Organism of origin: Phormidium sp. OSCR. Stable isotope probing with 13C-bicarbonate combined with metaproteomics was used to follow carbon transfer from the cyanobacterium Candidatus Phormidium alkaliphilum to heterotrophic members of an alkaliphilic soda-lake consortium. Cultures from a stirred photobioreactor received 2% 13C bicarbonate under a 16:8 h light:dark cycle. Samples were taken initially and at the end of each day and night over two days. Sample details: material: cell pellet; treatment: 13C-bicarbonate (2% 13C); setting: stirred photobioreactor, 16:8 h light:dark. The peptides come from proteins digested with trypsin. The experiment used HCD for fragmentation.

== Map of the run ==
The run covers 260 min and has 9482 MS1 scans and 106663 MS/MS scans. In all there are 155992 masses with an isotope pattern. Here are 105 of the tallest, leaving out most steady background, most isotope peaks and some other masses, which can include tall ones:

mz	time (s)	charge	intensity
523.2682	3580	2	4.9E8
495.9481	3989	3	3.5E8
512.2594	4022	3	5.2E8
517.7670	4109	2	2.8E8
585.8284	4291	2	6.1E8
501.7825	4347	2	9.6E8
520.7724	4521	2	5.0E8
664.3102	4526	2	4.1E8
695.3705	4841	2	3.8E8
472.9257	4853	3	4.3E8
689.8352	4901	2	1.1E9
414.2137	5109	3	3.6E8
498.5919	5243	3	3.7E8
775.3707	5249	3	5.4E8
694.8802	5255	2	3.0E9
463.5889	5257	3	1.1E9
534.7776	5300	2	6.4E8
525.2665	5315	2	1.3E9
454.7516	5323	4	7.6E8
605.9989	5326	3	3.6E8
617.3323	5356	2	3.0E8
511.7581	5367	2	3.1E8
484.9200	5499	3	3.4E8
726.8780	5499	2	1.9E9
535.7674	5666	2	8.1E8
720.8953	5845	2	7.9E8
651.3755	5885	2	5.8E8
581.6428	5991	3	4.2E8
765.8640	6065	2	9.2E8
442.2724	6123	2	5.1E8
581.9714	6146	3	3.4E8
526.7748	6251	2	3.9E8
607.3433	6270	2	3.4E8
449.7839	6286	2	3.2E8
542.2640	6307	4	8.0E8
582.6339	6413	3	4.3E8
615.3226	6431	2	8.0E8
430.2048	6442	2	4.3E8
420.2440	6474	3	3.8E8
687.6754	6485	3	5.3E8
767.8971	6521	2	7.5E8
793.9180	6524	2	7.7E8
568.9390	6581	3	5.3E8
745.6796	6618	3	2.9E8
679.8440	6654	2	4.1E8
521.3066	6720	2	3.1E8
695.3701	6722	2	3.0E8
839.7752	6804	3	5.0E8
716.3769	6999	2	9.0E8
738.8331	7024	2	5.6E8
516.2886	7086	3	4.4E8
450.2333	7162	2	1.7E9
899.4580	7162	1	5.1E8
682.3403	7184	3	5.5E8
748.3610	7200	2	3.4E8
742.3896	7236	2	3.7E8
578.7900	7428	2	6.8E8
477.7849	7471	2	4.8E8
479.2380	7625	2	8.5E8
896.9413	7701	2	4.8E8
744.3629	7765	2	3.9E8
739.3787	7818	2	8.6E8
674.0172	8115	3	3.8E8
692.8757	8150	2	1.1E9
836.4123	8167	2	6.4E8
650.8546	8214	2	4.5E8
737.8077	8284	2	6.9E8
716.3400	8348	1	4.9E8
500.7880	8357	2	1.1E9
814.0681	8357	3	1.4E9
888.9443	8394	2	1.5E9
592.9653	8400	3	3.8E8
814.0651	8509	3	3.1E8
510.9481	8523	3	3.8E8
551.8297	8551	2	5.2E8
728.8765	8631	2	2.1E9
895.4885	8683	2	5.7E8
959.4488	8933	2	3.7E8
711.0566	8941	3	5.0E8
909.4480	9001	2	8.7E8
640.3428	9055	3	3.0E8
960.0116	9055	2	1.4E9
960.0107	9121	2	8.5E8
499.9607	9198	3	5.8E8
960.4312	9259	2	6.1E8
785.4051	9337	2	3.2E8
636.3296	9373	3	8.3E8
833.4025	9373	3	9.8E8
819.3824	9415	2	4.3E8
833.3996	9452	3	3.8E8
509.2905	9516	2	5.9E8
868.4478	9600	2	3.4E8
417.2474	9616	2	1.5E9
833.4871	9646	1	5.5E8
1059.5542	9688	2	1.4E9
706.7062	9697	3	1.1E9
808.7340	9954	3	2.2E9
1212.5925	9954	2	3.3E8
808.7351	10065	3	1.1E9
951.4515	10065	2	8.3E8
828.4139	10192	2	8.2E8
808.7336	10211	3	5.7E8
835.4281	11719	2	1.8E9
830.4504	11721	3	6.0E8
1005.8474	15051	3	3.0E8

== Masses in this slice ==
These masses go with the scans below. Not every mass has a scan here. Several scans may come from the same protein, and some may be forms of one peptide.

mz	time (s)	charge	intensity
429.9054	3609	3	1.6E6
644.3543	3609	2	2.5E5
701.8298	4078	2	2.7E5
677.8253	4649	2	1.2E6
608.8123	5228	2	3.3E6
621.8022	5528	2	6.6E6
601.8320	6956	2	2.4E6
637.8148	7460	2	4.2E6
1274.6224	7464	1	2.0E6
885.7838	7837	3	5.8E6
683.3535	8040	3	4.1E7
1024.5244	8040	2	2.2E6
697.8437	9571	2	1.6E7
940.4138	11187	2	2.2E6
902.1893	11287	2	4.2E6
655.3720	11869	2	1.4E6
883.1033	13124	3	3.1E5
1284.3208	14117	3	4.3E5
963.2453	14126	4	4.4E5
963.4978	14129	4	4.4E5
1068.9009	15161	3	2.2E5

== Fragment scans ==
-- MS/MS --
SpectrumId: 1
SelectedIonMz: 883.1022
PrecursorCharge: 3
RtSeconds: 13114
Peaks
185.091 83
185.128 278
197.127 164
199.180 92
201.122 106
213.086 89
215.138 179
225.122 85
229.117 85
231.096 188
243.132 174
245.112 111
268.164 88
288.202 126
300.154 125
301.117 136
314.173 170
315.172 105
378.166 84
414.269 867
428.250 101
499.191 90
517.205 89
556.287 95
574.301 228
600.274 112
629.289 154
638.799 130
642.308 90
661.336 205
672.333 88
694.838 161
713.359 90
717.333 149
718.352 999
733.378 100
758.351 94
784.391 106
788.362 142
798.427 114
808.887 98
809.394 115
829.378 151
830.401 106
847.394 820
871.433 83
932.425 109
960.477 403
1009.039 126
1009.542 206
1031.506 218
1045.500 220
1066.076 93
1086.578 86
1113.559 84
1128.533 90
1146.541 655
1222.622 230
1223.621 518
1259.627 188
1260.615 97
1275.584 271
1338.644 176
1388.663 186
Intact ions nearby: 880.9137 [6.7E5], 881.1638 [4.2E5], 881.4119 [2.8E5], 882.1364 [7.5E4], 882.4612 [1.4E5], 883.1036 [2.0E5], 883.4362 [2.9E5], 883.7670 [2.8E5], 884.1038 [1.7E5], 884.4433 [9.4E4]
Likeliest peptide: AKIDC(+57.02)EAGSITELIDALEGSC(+57.02)PGIK
Estimated probability: 98%
Matched peaks:
  414.269 y(4)
  574.301 y(5)
  661.336 y(6)
  718.352 y(7)
  847.394 y(8)
  960.477 y(9)
  1031.506 y(10)
  1259.627 y(12)
  428.250 b(4)
  717.333 b(6)
  788.362 b(7)
  932.425 b(9)
  1045.500 b(10)
  1146.541 b(11)
  1275.584 b(12)
  1388.663 b(13)
  694.838 b(13)²⁺
  808.887 b(15)²⁺
  829.378 y(8)-H2O
  1128.533 b(11)-H2O
  629.289 b(12)-H2O²⁺
  185.128 internal-AL
  197.127 internal-IT-H2O
  201.122 internal-SI
  213.086 internal-TE-H2O
  215.138 internal-IT
  225.122 internal-EL-H2O
  229.117 internal-ID
  231.096 internal-TE
  243.132 internal-EL
  268.164 internal-PGI
  300.154 internal-IDA
  314.173 internal-ALE
  809.394 b(15)²⁺ M+1

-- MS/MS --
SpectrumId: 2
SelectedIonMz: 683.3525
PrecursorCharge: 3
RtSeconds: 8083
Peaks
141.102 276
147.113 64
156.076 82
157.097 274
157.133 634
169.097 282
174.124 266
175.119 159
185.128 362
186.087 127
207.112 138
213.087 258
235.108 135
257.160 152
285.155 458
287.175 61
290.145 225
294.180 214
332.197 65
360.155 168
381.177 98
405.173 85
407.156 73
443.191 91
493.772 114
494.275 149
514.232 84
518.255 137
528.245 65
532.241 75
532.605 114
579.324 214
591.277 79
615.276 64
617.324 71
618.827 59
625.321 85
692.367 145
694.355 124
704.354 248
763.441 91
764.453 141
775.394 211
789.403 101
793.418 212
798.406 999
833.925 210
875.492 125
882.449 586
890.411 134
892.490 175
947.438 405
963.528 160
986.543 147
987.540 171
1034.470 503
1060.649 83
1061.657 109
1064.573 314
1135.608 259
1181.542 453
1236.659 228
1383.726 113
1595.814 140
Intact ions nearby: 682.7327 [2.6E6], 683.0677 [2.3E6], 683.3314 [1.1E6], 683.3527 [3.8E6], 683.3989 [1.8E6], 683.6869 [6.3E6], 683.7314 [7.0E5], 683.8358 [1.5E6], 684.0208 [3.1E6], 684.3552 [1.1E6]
Likeliest peptide: VGQPAPDFTATAVVDREFK
Estimated probability: 99%
Matched peaks:
  147.113 y(1)
  294.180 y(2)
  579.324 y(4)
  694.355 y(5)
  793.418 y(6)
  892.490 y(7)
  963.528 y(8)
  1064.573 y(9)
  1135.608 y(10)
  1236.659 y(11)
  618.827 y(11)²⁺
  1383.726 y(12)
  692.367 y(12)²⁺
  1595.814 y(14)
  798.406 y(14)²⁺
  833.925 y(15)²⁺
  882.449 y(16)²⁺
  157.097 b(2)
  285.155 b(3)
  789.403 y(14)-H2O²⁺
  257.160 a(3)
  141.102 internal-PA-CO
  169.097 internal-PA
  186.087 internal-GQ
  213.087 internal-PD
  360.155 internal-PDF
  381.177 internal-PAPD
  528.245 internal-PAPDF
  532.241 internal-PDFTA

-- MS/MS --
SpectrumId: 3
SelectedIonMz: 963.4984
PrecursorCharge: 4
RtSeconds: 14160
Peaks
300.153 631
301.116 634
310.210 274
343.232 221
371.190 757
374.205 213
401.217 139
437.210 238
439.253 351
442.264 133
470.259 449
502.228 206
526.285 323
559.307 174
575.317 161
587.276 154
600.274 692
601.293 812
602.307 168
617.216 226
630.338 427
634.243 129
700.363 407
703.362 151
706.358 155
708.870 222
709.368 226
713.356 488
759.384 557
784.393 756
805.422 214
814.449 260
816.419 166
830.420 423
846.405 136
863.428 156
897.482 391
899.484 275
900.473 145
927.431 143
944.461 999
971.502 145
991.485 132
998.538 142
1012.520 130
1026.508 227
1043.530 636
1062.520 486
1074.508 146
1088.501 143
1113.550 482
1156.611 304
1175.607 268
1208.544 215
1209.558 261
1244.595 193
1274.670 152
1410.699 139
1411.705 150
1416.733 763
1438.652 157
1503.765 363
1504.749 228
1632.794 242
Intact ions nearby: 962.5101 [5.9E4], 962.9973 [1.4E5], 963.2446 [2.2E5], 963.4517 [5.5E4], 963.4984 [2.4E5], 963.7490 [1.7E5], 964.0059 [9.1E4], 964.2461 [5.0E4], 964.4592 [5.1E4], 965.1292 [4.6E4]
Likeliest peptide: AEVAVMVYQALVQDNNFP(+15.99)VIESPYLVNAEATDVPK as its M+1 isotope
Estimated probability: 90%
Matched peaks:
  343.232 y(3)
  559.307 y(5)
  630.338 y(6)
  759.384 y(7)
  830.420 y(8)
  944.461 y(9)
  1043.530 y(10)
  1156.611 y(11)
  1416.733 y(13)
  708.870 y(13)²⁺
  1503.765 y(14)
  1632.794 y(15)
  300.153 b(3)
  371.190 b(4)
  470.259 b(5)
  601.293 b(6)
  700.363 b(7)
  863.428 b(8)
  991.485 b(9)
  1062.520 b(10)
  1175.607 b(11)
  1274.670 b(12)
  927.431 y(9)-NH3
  1026.508 y(10)-NH3
  442.264 a(5)
  374.205 internal-PYL
  401.217 internal-VAVM
  709.368 y(13)²⁺ M+1

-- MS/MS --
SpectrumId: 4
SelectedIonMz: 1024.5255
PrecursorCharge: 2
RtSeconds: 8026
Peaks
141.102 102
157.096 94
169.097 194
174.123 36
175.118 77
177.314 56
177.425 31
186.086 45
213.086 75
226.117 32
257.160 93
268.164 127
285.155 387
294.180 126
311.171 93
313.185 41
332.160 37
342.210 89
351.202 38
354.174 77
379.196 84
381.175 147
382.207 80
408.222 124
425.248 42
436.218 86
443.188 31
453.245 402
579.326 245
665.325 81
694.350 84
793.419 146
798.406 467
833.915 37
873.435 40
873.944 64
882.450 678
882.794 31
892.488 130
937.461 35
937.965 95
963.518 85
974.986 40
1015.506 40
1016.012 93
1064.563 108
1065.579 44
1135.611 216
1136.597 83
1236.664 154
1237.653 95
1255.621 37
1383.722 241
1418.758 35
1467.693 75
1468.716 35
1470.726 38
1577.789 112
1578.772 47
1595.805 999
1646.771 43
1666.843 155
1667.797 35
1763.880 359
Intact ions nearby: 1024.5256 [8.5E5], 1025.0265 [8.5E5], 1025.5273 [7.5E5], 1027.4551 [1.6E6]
Same neutral mass as scan 2, at another charge. Recurring here: that scan's y(9), y(10), y(11), y(12), y(14), y(14)²⁺, y(15)²⁺ and y(16)²⁺.
Likeliest peptide: VGQPAPDFTATAVVDREFK
Estimated probability: 99%
Matched peaks:
  294.180 y(2)
  579.326 y(4)
  694.350 y(5)
  793.419 y(6)
  892.488 y(7)
  963.518 y(8)
  1064.563 y(9)
  1135.611 y(10)
  1236.664 y(11)
  1383.722 y(12)
  1595.805 y(14)
  798.406 y(14)²⁺
  1666.843 y(15)
  833.915 y(15)²⁺
  1763.880 y(16)
  882.450 y(16)²⁺
  974.986 y(18)²⁺
  157.096 b(2)
  285.155 b(3)
  382.207 b(4)
  453.245 b(5)
  665.325 b(7)
  1255.621 b(13)
  1577.789 y(14)-H2O
  1578.772 y(14)-NH3
  873.435 y(16)-H2O²⁺
  873.944 y(16)-NH3²⁺
  937.965 y(17)-NH3²⁺
  436.218 b(5)-NH3
  257.160 a(3)
  425.248 a(5)
  1015.506 prec-H2O²⁺
  1016.012 prec-NH3²⁺
  141.102 internal-PA-CO
  169.097 internal-PA
  186.086 internal-GQ
  213.086 internal-PD
  226.117 internal-QP
  354.174 internal-GQPA
  381.175 internal-PAPD

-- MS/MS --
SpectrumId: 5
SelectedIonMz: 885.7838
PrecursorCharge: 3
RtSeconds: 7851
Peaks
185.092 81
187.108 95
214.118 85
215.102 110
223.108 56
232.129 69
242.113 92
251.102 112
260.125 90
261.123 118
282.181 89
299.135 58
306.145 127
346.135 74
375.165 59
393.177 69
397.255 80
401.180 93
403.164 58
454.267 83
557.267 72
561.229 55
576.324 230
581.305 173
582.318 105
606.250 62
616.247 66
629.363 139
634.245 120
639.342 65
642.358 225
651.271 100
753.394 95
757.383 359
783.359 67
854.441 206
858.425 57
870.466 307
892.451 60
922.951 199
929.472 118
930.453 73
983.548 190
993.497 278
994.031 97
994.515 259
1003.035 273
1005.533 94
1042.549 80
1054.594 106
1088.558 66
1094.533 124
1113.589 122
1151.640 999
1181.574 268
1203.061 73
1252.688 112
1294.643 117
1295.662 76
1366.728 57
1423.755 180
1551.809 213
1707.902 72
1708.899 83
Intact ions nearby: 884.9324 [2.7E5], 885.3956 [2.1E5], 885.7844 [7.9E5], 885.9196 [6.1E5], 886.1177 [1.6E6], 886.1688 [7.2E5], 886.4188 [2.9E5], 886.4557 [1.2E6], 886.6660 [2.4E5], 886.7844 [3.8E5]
Likeliest peptide: AAYSSGNPSLGVGAGNTPALIDASAH(+15.99)IK
Estimated probability: 30%
Matched peaks:
  642.358 y(6)
  757.383 y(7)
  870.466 y(8)
  983.548 y(9)
  1054.594 y(10)
  1151.640 y(11)
  576.324 y(11)²⁺
  1252.688 y(12)
  1366.728 y(13)
  1423.755 y(14)
  1551.809 y(16)
  1707.902 y(18)
  1003.035 y(21)²⁺
  1088.558 y(23)²⁺
  306.145 b(3)
  393.177 b(4)
  651.271 b(7)
  994.031 y(21)-H2O²⁺
  994.515 y(21)-NH3²⁺
  375.165 b(4)-H2O
  634.245 b(7)-NH3
  185.092 internal-PS
  214.118 internal-GVG
  223.108 internal-YS-CO
  251.102 internal-YS
  282.181 internal-PAL
  299.135 internal-NPS
  346.135 internal-SSGN
  454.267 internal-PSLGV
  1708.899 y(18) M+1

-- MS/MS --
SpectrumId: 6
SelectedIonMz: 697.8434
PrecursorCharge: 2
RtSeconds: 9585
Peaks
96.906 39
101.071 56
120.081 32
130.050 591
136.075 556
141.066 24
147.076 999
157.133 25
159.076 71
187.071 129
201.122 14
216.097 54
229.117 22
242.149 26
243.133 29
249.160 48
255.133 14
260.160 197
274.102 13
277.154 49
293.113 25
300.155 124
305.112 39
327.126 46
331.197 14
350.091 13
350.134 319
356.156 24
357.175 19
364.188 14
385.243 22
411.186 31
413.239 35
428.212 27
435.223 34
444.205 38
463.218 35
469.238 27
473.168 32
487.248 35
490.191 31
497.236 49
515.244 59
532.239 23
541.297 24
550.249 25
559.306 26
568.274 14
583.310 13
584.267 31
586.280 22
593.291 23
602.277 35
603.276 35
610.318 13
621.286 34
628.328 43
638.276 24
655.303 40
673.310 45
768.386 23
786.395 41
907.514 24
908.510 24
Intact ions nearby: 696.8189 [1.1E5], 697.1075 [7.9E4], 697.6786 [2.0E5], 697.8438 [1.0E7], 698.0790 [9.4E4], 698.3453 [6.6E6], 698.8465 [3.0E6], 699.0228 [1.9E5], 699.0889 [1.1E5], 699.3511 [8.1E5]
Likeliest peptide: GEYLSASQLDALQ
Estimated probability: 99%
Matched peaks:
  147.076 y(1)
  260.160 y(2)
  331.197 y(3)
  559.306 y(5)
  187.071 b(2)
  350.134 b(3)
  463.218 b(4)
  550.249 b(5)
  621.286 b(6)
  130.050 y(1)-NH3
  242.149 y(2)-H2O
  243.133 y(2)-NH3
  428.212 y(4)-H2O
  541.297 y(5)-H2O
  532.239 b(5)-H2O
  603.276 b(6)-H2O
  159.076 a(2)
  435.223 a(4)
  593.291 a(6)
  201.122 internal-LS
  216.097 internal-SQ
  229.117 internal-LD
  249.160 internal-YL-CO
  277.154 internal-YL
  293.113 internal-EY
  300.155 internal-LDA
  357.175 internal-QLD
  364.188 internal-YLS
  413.239 internal-LDAL
  444.205 internal-SQLD
  101.071 imm Q
  136.075 imm Y

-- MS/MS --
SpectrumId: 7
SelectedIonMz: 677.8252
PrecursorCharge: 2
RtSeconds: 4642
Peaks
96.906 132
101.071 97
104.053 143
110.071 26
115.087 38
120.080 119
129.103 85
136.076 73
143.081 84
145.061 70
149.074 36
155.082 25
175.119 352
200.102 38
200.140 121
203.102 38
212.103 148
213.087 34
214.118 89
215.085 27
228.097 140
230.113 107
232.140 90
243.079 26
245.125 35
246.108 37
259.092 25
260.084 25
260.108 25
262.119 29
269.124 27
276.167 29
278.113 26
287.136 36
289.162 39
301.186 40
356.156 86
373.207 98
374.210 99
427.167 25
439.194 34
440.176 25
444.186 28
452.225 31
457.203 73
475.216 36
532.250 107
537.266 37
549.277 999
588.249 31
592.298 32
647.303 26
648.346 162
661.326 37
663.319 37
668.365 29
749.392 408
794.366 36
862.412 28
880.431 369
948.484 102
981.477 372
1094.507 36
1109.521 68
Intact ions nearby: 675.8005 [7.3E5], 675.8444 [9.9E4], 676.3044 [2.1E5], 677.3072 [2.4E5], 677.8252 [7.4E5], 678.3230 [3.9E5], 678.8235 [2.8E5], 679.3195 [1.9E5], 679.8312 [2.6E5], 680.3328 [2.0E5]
Likeliest peptide: SGTQTMTVPYNR
Estimated probability: 99%
Matched peaks:
  175.119 y(1)
  289.162 y(2)
  452.225 y(3)
  549.277 y(4)
  648.346 y(5)
  749.392 y(6)
  880.431 y(7)
  981.477 y(8)
  145.061 b(2)
  246.108 b(3)
  475.216 b(5)
  532.250 y(4)-NH3
  228.097 b(3)-H2O
  356.156 b(4)-H2O
  457.203 b(5)-H2O
  588.249 b(6)-H2O
  212.103 internal-TQ-H2O
  230.113 internal-TQ
  269.124 internal-GTQ-H2O
  278.113 internal-YN
  287.136 internal-GTQ
  101.071 imm Q
  104.053 imm M
  136.076 imm Y

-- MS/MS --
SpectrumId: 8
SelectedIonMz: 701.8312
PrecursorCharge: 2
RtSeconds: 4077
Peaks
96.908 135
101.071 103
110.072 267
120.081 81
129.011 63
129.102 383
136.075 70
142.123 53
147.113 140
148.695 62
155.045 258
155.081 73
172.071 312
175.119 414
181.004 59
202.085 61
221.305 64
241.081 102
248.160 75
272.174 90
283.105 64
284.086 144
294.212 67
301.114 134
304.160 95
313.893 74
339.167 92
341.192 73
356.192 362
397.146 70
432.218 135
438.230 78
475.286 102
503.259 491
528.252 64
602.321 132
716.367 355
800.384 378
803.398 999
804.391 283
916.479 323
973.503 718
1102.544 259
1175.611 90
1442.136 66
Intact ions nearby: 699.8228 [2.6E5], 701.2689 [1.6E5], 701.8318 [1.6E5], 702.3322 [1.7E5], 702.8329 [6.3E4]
Likeliest peptide: GNEEGLSNVAQER
Estimated probability: 99%
Matched peaks:
  175.119 y(1)
  304.160 y(2)
  432.218 y(3)
  503.259 y(4)
  602.321 y(5)
  716.367 y(6)
  803.398 y(7)
  916.479 y(8)
  973.503 y(9)
  1102.544 y(10)
  172.071 b(2)
  301.114 b(3)
  155.045 b(2)-NH3
  283.105 b(3)-H2O
  284.086 b(3)-NH3
  101.071 imm Q

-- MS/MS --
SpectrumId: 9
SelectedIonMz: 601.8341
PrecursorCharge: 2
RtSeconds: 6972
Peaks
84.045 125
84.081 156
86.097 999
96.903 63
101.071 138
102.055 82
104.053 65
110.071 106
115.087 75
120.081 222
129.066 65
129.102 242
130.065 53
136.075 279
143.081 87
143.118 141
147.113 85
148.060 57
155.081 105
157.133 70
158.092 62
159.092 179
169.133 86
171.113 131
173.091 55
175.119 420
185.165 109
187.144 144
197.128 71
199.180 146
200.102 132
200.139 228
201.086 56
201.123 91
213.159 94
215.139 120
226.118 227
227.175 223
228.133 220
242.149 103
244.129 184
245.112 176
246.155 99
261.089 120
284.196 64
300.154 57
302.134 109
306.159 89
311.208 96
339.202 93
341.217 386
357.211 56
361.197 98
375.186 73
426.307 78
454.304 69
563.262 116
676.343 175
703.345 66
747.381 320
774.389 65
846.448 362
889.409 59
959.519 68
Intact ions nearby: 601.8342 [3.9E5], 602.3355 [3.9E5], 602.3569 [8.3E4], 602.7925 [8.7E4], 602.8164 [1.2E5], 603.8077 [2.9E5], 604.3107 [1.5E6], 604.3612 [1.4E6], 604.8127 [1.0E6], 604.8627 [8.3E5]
Likeliest peptide: AATIVAIQEMR
Estimated probability: 99%
Matched peaks:
  175.119 y(1)
  306.159 y(2)
  563.262 y(4)
  676.343 y(5)
  747.381 y(6)
  846.448 y(7)
  143.081 b(2)
  244.129 b(3)
  357.211 b(4)
  158.092 y(1)-NH3
  226.118 b(3)-H2O
  339.202 b(4)-H2O
  115.087 a(2)
  284.196 internal-IVA
  84.045 imm E-H2O
  86.097 imm L/I
  101.071 imm Q
  102.055 imm E
  104.053 imm M

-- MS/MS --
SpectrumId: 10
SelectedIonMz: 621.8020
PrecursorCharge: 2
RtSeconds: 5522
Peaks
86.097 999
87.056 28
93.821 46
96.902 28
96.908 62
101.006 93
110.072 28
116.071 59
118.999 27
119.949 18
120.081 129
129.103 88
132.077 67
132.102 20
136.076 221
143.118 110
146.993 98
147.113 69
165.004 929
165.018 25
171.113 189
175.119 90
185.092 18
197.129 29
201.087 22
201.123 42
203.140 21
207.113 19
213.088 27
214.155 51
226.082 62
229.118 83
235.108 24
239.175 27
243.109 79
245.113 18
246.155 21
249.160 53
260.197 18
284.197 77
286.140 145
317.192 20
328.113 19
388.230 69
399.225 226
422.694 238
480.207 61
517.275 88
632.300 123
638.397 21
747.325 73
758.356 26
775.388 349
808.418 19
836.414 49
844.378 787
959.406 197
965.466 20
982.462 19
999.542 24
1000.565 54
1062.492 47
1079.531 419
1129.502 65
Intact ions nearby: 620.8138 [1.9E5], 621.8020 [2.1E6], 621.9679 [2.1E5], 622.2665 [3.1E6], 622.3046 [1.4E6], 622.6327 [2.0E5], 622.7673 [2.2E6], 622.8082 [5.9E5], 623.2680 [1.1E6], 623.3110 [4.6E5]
Likeliest peptide: LGIDPDDEAAAR
Estimated probability: 99%
Matched peaks:
  175.119 y(1)
  246.155 y(2)
  317.192 y(3)
  388.230 y(4)
  517.275 y(5)
  632.300 y(6)
  747.325 y(7)
  844.378 y(8)
  422.694 y(8)²⁺
  959.406 y(9)
  480.207 y(9)²⁺
  1129.502 y(11)
  171.113 b(2)
  284.197 b(3)
  399.225 b(4)
  143.118 a(2)
  185.092 internal-DP-CO
  201.087 internal-EA
  201.123 internal-ID-CO
  213.088 internal-DP
  229.118 internal-ID
  286.140 internal-GID
  328.113 internal-DPD
  86.097 imm L/I

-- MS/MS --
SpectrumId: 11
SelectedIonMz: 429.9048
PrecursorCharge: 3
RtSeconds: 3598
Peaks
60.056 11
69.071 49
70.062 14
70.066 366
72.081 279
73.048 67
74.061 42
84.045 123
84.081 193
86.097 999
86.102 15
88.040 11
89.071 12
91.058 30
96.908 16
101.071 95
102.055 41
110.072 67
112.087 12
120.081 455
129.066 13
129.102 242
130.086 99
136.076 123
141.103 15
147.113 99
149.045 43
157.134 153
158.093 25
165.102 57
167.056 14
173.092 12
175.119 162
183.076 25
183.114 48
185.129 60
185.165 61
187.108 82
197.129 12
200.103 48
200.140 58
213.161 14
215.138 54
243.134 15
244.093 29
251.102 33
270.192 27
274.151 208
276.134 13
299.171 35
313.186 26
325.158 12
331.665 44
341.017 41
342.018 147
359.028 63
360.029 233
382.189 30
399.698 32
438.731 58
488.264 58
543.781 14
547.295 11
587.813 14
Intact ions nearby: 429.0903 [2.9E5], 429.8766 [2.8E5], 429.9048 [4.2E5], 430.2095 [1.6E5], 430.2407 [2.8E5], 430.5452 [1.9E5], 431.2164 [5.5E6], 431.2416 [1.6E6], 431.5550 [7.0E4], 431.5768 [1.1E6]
Likeliest peptide: IAQVLTDSRER
Estimated probability: 99%
Matched peaks:
  175.119 y(1)
  547.295 y(4)
  274.151 y(4)²⁺
  331.665 y(5)²⁺
  382.189 y(6)²⁺
  438.731 y(7)²⁺
  488.264 y(8)²⁺
  587.813 y(10)²⁺
  185.129 b(2)
  313.186 b(3)
  158.093 y(1)-NH3
  543.781 y(9)-NH3²⁺
  157.134 a(2)
  299.171 internal-AQV
  72.081 imm V
  74.061 imm T
  84.045 imm E-H2O
  86.097 imm L/I
  88.040 imm D
  101.071 imm Q
  102.055 imm E
  112.087 imm R-NH3

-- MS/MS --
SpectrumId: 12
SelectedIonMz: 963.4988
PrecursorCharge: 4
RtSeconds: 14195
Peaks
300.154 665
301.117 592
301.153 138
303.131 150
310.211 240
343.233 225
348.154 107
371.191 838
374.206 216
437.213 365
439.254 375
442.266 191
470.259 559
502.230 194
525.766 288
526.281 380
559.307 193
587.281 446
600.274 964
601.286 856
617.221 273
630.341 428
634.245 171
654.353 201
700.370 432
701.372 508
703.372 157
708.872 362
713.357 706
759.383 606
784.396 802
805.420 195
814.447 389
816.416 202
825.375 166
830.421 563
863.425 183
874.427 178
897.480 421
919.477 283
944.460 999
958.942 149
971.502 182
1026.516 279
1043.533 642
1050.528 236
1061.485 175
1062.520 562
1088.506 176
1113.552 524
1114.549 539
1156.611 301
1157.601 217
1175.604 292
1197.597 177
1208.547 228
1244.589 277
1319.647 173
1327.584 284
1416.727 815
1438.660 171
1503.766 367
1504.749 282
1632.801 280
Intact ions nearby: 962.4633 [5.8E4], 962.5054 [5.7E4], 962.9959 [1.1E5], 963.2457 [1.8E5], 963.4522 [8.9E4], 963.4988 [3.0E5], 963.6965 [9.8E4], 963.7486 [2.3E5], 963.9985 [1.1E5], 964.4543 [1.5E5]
Likeliest peptide: AEVAVMVYQALVQDNNFP(+15.99)VIESPYLVNAEATDVPK as its M+1 isotope
Estimated probability: 90%
Matched peaks:
  343.233 y(3)
  559.307 y(5)
  630.341 y(6)
  759.383 y(7)
  830.421 y(8)
  944.460 y(9)
  1043.533 y(10)
  1156.611 y(11)
  1416.727 y(13)
  708.872 y(13)²⁺
  1503.766 y(14)
  1632.801 y(15)
  300.154 b(3)
  371.191 b(4)
  470.259 b(5)
  700.370 b(7)
  863.425 b(8)
  1062.520 b(10)
  1175.604 b(11)
  1026.516 y(10)-NH3
  1157.601 b(11)-H2O
  442.266 a(5)
  348.154 internal-SPY
  374.206 internal-PYL
  701.372 b(7) M+1

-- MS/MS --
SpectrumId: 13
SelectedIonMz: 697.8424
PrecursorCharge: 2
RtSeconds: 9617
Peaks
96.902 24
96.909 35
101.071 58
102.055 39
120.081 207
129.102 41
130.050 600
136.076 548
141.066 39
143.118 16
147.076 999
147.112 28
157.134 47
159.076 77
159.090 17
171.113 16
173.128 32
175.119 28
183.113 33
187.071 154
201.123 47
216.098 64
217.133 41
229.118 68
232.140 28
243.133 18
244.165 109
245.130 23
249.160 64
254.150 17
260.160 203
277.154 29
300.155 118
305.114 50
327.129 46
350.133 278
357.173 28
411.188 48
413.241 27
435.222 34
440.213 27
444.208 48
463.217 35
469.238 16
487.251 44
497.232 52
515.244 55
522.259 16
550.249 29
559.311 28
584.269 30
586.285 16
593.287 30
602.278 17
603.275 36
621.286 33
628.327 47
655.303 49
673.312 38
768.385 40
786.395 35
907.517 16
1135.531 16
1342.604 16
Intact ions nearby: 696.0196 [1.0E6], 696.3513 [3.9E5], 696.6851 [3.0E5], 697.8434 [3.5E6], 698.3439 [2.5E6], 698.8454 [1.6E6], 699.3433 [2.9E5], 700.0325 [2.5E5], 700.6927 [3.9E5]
Same precursor as scan 6. Shared peaks include that scan's b(2), b(3), b(4), b(5), b(6), y(1), y(2) and y(5).
Likeliest peptide: GEYLSASQLDALQ
Estimated probability: 99%
Matched peaks:
  147.076 y(1)
  260.160 y(2)
  559.311 y(5)
  187.071 b(2)
  350.133 b(3)
  463.217 b(4)
  550.249 b(5)
  621.286 b(6)
  1135.531 b(11)
  130.050 y(1)-NH3
  243.133 y(2)-NH3
  603.275 b(6)-H2O
  159.076 a(2)
  435.222 a(4)
  522.259 a(5)
  173.128 internal-LS-CO
  183.113 internal-LS-H2O
  201.123 internal-LS
  216.098 internal-SQ
  229.118 internal-LD
  249.160 internal-YL-CO
  277.154 internal-YL
  300.155 internal-LDA
  357.173 internal-QLD
  413.241 internal-LDAL
  444.208 internal-SQLD
  101.071 imm Q
  102.055 imm E
  136.076 imm Y

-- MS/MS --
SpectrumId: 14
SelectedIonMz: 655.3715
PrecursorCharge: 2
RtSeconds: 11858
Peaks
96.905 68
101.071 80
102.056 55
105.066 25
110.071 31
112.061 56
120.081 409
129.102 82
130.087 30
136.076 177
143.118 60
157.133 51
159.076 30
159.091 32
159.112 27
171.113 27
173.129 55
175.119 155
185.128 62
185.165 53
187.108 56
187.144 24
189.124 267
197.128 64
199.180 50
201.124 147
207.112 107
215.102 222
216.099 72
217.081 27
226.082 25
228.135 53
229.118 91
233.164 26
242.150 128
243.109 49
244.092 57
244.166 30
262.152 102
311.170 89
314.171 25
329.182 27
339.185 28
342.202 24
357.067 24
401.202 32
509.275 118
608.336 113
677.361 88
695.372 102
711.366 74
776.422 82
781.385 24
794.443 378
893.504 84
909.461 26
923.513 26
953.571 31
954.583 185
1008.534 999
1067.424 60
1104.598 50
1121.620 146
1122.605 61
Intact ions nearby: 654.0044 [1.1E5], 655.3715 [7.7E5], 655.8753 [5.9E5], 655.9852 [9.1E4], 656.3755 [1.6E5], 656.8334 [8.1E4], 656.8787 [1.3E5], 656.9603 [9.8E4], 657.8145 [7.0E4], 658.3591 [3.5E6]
Likeliest peptide: VPTPNVSVVDLVA
Estimated probability: 99%
Matched peaks:
  189.124 y(2)
  197.128 b(2)
  509.275 b(5)
  608.336 b(6)
  695.372 b(7)
  794.443 b(8)
  893.504 b(9)
  1008.534 b(10)
  1121.620 b(11)
  171.113 y(2)-H2O
  677.361 b(7)-H2O
  776.422 b(8)-H2O
  1104.598 b(11)-NH3
  159.112 internal-VS-CO
  187.108 internal-VS
  201.124 internal-DL-CO
  215.102 internal-VD
  229.118 internal-DL
  311.170 internal-PNV
  314.171 internal-VVD
  401.202 internal-SVVD

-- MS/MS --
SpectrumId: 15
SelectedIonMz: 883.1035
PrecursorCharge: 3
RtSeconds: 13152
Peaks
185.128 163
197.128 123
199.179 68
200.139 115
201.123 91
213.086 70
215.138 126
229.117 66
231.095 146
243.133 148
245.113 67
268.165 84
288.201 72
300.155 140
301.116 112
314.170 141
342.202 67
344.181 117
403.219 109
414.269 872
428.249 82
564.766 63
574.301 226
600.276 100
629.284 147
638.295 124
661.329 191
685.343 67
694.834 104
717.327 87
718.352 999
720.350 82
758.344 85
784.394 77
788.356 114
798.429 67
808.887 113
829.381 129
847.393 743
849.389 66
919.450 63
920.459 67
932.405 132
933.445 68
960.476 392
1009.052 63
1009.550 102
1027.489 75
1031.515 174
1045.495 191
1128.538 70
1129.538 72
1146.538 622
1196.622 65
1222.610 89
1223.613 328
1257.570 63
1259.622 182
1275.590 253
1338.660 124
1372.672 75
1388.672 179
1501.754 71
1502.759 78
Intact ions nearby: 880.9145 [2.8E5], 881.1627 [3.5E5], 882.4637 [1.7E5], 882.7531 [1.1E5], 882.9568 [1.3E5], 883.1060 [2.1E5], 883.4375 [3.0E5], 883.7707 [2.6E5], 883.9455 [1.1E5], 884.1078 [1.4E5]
The same precursor as scan 1. Recurring here: scan 1's y(4), y(5), y(6), y(7), y(8), y(9), y(10) and y(12).
Likeliest peptide: AKIDC(+57.02)EAGSITELIDALEGSC(+57.02)PGIK
Estimated probability: 99%
Matched peaks:
  414.269 y(4)
  574.301 y(5)
  661.329 y(6)
  718.352 y(7)
  847.393 y(8)
  960.476 y(9)
  1031.515 y(10)
  1259.622 y(12)
  200.139 b(2)
  428.249 b(4)
  717.327 b(6)
  788.356 b(7)
  932.405 b(9)
  1045.495 b(10)
  1146.538 b(11)
  1275.590 b(12)
  638.295 b(12)²⁺
  1388.672 b(13)
  694.834 b(13)²⁺
  1501.754 b(14)
  808.887 b(15)²⁺
  829.381 y(8)-H2O
  1027.489 b(10)-H2O
  1128.538 b(11)-H2O
  564.766 b(11)-H2O²⁺
  1257.570 b(12)-H2O
  629.284 b(12)-H2O²⁺
  185.128 internal-AL
  197.128 internal-IT-H2O
  201.123 internal-SI
  213.086 internal-TE-H2O
  215.138 internal-IT
  229.117 internal-ID
  231.095 internal-TE
  243.133 internal-EL
  268.165 internal-PGI
  300.155 internal-IDA
  314.170 internal-ALE
  342.202 internal-LID
  344.181 internal-ITE
  1129.538 b(11)-H2O M+1
  1502.759 b(14) M+1

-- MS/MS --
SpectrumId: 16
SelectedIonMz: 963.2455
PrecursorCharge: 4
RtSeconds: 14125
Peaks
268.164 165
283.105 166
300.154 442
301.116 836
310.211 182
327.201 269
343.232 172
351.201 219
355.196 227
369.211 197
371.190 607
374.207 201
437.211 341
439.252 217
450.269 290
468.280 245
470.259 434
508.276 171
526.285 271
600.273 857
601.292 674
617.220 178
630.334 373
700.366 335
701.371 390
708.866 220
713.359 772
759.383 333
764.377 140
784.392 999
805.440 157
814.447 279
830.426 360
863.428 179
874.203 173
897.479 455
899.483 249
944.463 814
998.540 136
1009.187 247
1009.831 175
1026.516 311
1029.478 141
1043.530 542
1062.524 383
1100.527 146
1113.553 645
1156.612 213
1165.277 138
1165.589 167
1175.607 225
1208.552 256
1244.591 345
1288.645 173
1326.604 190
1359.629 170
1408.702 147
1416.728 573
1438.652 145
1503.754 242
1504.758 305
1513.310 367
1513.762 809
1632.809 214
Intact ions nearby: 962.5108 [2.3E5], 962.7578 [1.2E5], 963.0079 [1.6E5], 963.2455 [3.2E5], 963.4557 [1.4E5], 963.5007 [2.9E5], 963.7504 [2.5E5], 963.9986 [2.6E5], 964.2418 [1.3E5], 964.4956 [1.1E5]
Likeliest peptide: AEVAVMVYQALVQDNNFP(+15.99)VIESPYLVNAEATDVPK
Estimated probability: 90%
Matched peaks:
  343.232 y(3)
  759.383 y(7)
  830.426 y(8)
  944.463 y(9)
  1043.530 y(10)
  1156.612 y(11)
  1416.728 y(13)
  708.866 y(13)²⁺
  1503.754 y(14)
  1632.809 y(15)
  300.154 b(3)
  371.190 b(4)
  470.259 b(5)
  601.292 b(6)
  700.366 b(7)
  863.428 b(8)
  1062.524 b(10)
  1175.607 b(11)
  327.201 internal-LVN
  374.207 internal-PYL
  1504.758 y(14) M+1

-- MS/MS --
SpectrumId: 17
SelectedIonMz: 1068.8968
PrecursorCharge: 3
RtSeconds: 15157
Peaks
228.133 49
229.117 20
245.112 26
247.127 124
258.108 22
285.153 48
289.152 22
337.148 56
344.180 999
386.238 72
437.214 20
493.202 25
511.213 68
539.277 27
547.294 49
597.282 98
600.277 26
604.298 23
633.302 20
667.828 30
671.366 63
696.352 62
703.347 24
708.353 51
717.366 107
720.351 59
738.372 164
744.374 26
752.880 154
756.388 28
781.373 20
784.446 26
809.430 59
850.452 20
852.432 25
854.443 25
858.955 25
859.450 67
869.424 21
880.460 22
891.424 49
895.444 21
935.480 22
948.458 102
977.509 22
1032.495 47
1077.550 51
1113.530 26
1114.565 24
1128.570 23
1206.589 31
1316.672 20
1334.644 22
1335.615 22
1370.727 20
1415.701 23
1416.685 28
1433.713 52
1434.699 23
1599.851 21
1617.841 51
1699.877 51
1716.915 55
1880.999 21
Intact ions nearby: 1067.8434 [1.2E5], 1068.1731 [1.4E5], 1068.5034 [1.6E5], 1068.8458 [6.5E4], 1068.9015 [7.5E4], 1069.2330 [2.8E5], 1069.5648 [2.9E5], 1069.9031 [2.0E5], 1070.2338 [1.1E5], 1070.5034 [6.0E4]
Likeliest peptide: QPQSSPLPLEEQVAIVYAGVNGLLDEIPVE
Estimated probability: 90%
Matched peaks:
  247.127 y(2)
  344.180 y(3)
  738.372 b(7)
  1077.550 b(10)
  1206.589 b(11)
  1334.644 b(12)
  1433.713 b(13)
  1617.841 b(15)
  1716.915 b(16)
  229.117 y(2)-H2O
  337.148 b(3)-NH3
  511.213 b(5)-NH3
  1415.701 b(13)-H2O
  1416.685 b(13)-NH3
  1699.877 b(16)-NH3
  228.133 internal-QV
  258.108 internal-EQ
  285.153 internal-NGL
  597.282 internal-PLEEQ
  696.352 internal-PLEEQV

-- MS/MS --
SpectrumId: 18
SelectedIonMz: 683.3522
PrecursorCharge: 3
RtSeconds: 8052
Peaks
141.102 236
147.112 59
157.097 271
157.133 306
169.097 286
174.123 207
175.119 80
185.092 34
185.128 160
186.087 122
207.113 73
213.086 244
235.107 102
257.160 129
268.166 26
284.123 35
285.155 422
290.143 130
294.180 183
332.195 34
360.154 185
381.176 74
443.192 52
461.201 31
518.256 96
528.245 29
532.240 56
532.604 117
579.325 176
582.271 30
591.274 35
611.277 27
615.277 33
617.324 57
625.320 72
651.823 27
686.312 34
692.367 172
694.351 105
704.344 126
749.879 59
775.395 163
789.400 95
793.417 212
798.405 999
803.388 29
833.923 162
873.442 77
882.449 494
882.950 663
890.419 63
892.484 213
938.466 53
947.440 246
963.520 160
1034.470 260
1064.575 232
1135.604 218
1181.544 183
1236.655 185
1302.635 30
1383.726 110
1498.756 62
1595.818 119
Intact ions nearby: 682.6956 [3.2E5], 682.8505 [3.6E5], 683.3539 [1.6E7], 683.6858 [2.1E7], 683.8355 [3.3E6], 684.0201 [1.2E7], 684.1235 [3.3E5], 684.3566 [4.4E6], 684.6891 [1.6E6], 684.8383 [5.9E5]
Same precursor as scan 2. Shared peaks include that scan's y(10), y(11), y(12), y(12)²⁺, y(14), y(14)²⁺, y(15)²⁺ and y(16)²⁺.
Likeliest peptide: VGQPAPDFTATAVVDREFK
Estimated probability: 99%
Matched peaks:
  147.112 y(1)
  294.180 y(2)
  579.325 y(4)
  694.351 y(5)
  793.417 y(6)
  892.484 y(7)
  963.520 y(8)
  1064.575 y(9)
  1135.604 y(10)
  1236.655 y(11)
  1383.726 y(12)
  692.367 y(12)²⁺
  1498.756 y(13)
  749.879 y(13)²⁺
  1595.818 y(14)
  798.405 y(14)²⁺
  833.923 y(15)²⁺
  882.449 y(16)²⁺
  157.097 b(2)
  285.155 b(3)
  789.400 y(14)-H2O²⁺
  873.442 y(16)-H2O²⁺
  257.160 a(3)
  141.102 internal-PA-CO
  169.097 internal-PA
  185.092 internal-PD-CO
  186.087 internal-GQ
  213.086 internal-PD
  284.123 internal-APD
  360.154 internal-PDF
  381.176 internal-PAPD
  461.201 internal-PDFT
  528.245 internal-PAPDF
  532.240 internal-PDFTA
  882.950 y(16)²⁺ M+1

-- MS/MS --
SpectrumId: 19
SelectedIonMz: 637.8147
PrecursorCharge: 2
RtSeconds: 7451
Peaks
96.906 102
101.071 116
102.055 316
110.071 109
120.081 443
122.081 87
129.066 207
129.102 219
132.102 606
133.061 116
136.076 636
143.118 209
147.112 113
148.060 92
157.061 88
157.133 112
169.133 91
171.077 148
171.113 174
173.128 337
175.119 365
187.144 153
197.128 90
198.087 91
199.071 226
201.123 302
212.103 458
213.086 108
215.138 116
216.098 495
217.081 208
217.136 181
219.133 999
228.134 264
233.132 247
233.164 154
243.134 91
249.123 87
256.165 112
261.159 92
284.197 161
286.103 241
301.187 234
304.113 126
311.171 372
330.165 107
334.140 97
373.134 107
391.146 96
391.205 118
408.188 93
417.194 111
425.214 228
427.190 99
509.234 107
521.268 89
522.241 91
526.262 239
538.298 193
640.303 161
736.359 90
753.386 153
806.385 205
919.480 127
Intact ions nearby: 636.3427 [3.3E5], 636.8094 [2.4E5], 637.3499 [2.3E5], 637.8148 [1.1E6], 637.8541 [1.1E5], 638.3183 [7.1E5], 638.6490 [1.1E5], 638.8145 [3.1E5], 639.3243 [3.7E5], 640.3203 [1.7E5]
Likeliest peptide: TNPNVNLSSESL
Estimated probability: 99%
Matched peaks:
  132.102 y(1)
  219.133 y(2)
  522.241 y(5)
  216.098 b(2)
  427.190 b(4)
  526.262 b(5)
  640.303 b(6)
  753.386 b(7)
  201.123 y(2)-H2O
  330.165 y(3)-H2O
  417.194 y(4)-H2O
  198.087 b(2)-H2O
  199.071 b(2)-NH3
  509.234 b(5)-NH3
  736.359 b(7)-NH3
  286.103 internal-SSE-H2O
  304.113 internal-SSE
  311.171 internal-PNV
  391.146 internal-SSES
  425.214 internal-NPNV
  538.298 internal-PNVNL
  102.055 imm E

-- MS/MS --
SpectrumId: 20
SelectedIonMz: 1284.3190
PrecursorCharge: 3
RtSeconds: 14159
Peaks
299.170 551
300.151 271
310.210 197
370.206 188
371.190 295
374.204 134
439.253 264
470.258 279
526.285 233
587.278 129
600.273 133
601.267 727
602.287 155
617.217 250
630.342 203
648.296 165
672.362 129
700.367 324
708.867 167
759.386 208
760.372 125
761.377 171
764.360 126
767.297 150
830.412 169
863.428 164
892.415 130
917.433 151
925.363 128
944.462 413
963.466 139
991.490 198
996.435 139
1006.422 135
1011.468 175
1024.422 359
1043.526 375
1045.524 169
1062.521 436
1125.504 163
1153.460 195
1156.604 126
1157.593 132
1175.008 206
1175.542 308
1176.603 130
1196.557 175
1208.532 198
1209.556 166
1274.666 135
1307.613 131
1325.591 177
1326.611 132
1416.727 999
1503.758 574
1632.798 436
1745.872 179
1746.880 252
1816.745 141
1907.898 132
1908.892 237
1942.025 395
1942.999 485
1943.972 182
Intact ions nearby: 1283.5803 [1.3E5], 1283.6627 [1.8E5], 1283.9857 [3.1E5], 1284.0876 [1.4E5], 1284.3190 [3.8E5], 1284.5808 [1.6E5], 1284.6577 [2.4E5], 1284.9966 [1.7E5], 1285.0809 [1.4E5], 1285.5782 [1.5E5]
Likeliest peptide: AEVAVMVYQALVQDNNFP(+15.99)VIESPYLVNAEATDVPK as its M+1 isotope
Estimated probability: 99%
Matched peaks:
  630.342 y(6)
  759.386 y(7)
  830.412 y(8)
  944.462 y(9)
  1043.526 y(10)
  1156.604 y(11)
  1416.727 y(13)
  708.867 y(13)²⁺
  1503.758 y(14)
  1632.798 y(15)
  300.151 b(3)
  371.190 b(4)
  470.258 b(5)
  700.367 b(7)
  863.428 b(8)
  991.490 b(9)
  1062.521 b(10)
  1274.666 b(12)
  1157.593 b(11)-H2O
  374.204 internal-PYL

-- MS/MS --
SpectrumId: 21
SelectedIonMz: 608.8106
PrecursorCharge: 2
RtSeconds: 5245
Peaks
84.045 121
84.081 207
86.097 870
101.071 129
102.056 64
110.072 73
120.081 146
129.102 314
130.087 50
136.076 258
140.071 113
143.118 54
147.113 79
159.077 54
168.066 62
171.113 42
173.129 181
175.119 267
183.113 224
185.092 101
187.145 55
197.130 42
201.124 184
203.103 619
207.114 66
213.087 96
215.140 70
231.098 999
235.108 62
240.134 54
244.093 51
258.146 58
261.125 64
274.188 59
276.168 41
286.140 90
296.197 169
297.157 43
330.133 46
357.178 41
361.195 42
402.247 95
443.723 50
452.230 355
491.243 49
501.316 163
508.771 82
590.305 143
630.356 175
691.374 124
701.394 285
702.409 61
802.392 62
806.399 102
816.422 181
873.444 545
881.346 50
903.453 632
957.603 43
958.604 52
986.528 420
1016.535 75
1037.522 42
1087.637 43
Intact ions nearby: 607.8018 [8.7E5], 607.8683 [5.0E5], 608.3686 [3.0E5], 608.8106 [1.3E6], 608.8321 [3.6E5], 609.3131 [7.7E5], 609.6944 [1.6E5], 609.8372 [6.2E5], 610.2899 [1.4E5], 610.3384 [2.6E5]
Likeliest peptide: TELGDAEVQVR
Estimated probability: 99%
Matched peaks:
  175.119 y(1)
  274.188 y(2)
  402.247 y(3)
  501.316 y(4)
  630.356 y(5)
  701.394 y(6)
  816.422 y(7)
  873.444 y(8)
  986.528 y(9)
  231.098 b(2)
  213.087 b(2)-H2O
  203.103 a(2)
  143.118 internal-LG-CO
  171.113 internal-LG
  244.093 internal-GDA
  286.140 internal-LGD
  357.178 internal-EVQ
  84.045 imm E-H2O
  86.097 imm L/I
  101.071 imm Q
  102.056 imm E

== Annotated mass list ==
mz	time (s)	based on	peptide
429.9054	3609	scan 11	IAQVLTDSRER
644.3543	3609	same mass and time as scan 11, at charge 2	IAQVLTDSRER
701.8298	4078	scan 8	GNEEGLSNVAQER
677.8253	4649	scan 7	SGTQTMTVPYNR
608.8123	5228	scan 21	TELGDAEVQVR
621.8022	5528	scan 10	LGIDPDDEAAAR
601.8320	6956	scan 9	AATIVAIQEMR
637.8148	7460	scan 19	TNPNVNLSSESL
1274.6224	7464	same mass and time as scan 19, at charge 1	TNPNVNLSSESL
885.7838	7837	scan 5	AAYSSGNPSLGVGAGNTPALIDASAH(+15.99)IK (only a guess)
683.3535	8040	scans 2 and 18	VGQPAPDFTATAVVDREFK
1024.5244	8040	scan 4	VGQPAPDFTATAVVDREFK
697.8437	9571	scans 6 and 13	GEYLSASQLDALQ
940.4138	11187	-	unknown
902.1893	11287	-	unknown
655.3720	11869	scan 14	VPTPNVSVVDLVA
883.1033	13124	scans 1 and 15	AKIDC(+57.02)EAGSITELIDALEGSC(+57.02)PGIK
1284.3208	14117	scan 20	AEVAVMVYQALVQDNNFP(+15.99)VIESPYLVNAEATDVPK as its M+1 isotope
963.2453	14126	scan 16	AEVAVMVYQALVQDNNFP(+15.99)VIESPYLVNAEATDVPK
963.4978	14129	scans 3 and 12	AEVAVMVYQALVQDNNFP(+15.99)VIESPYLVNAEATDVPK as its M+1 isotope
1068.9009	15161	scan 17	QPQSSPLPLEEQVAIVYAGVNGLLDEIPVE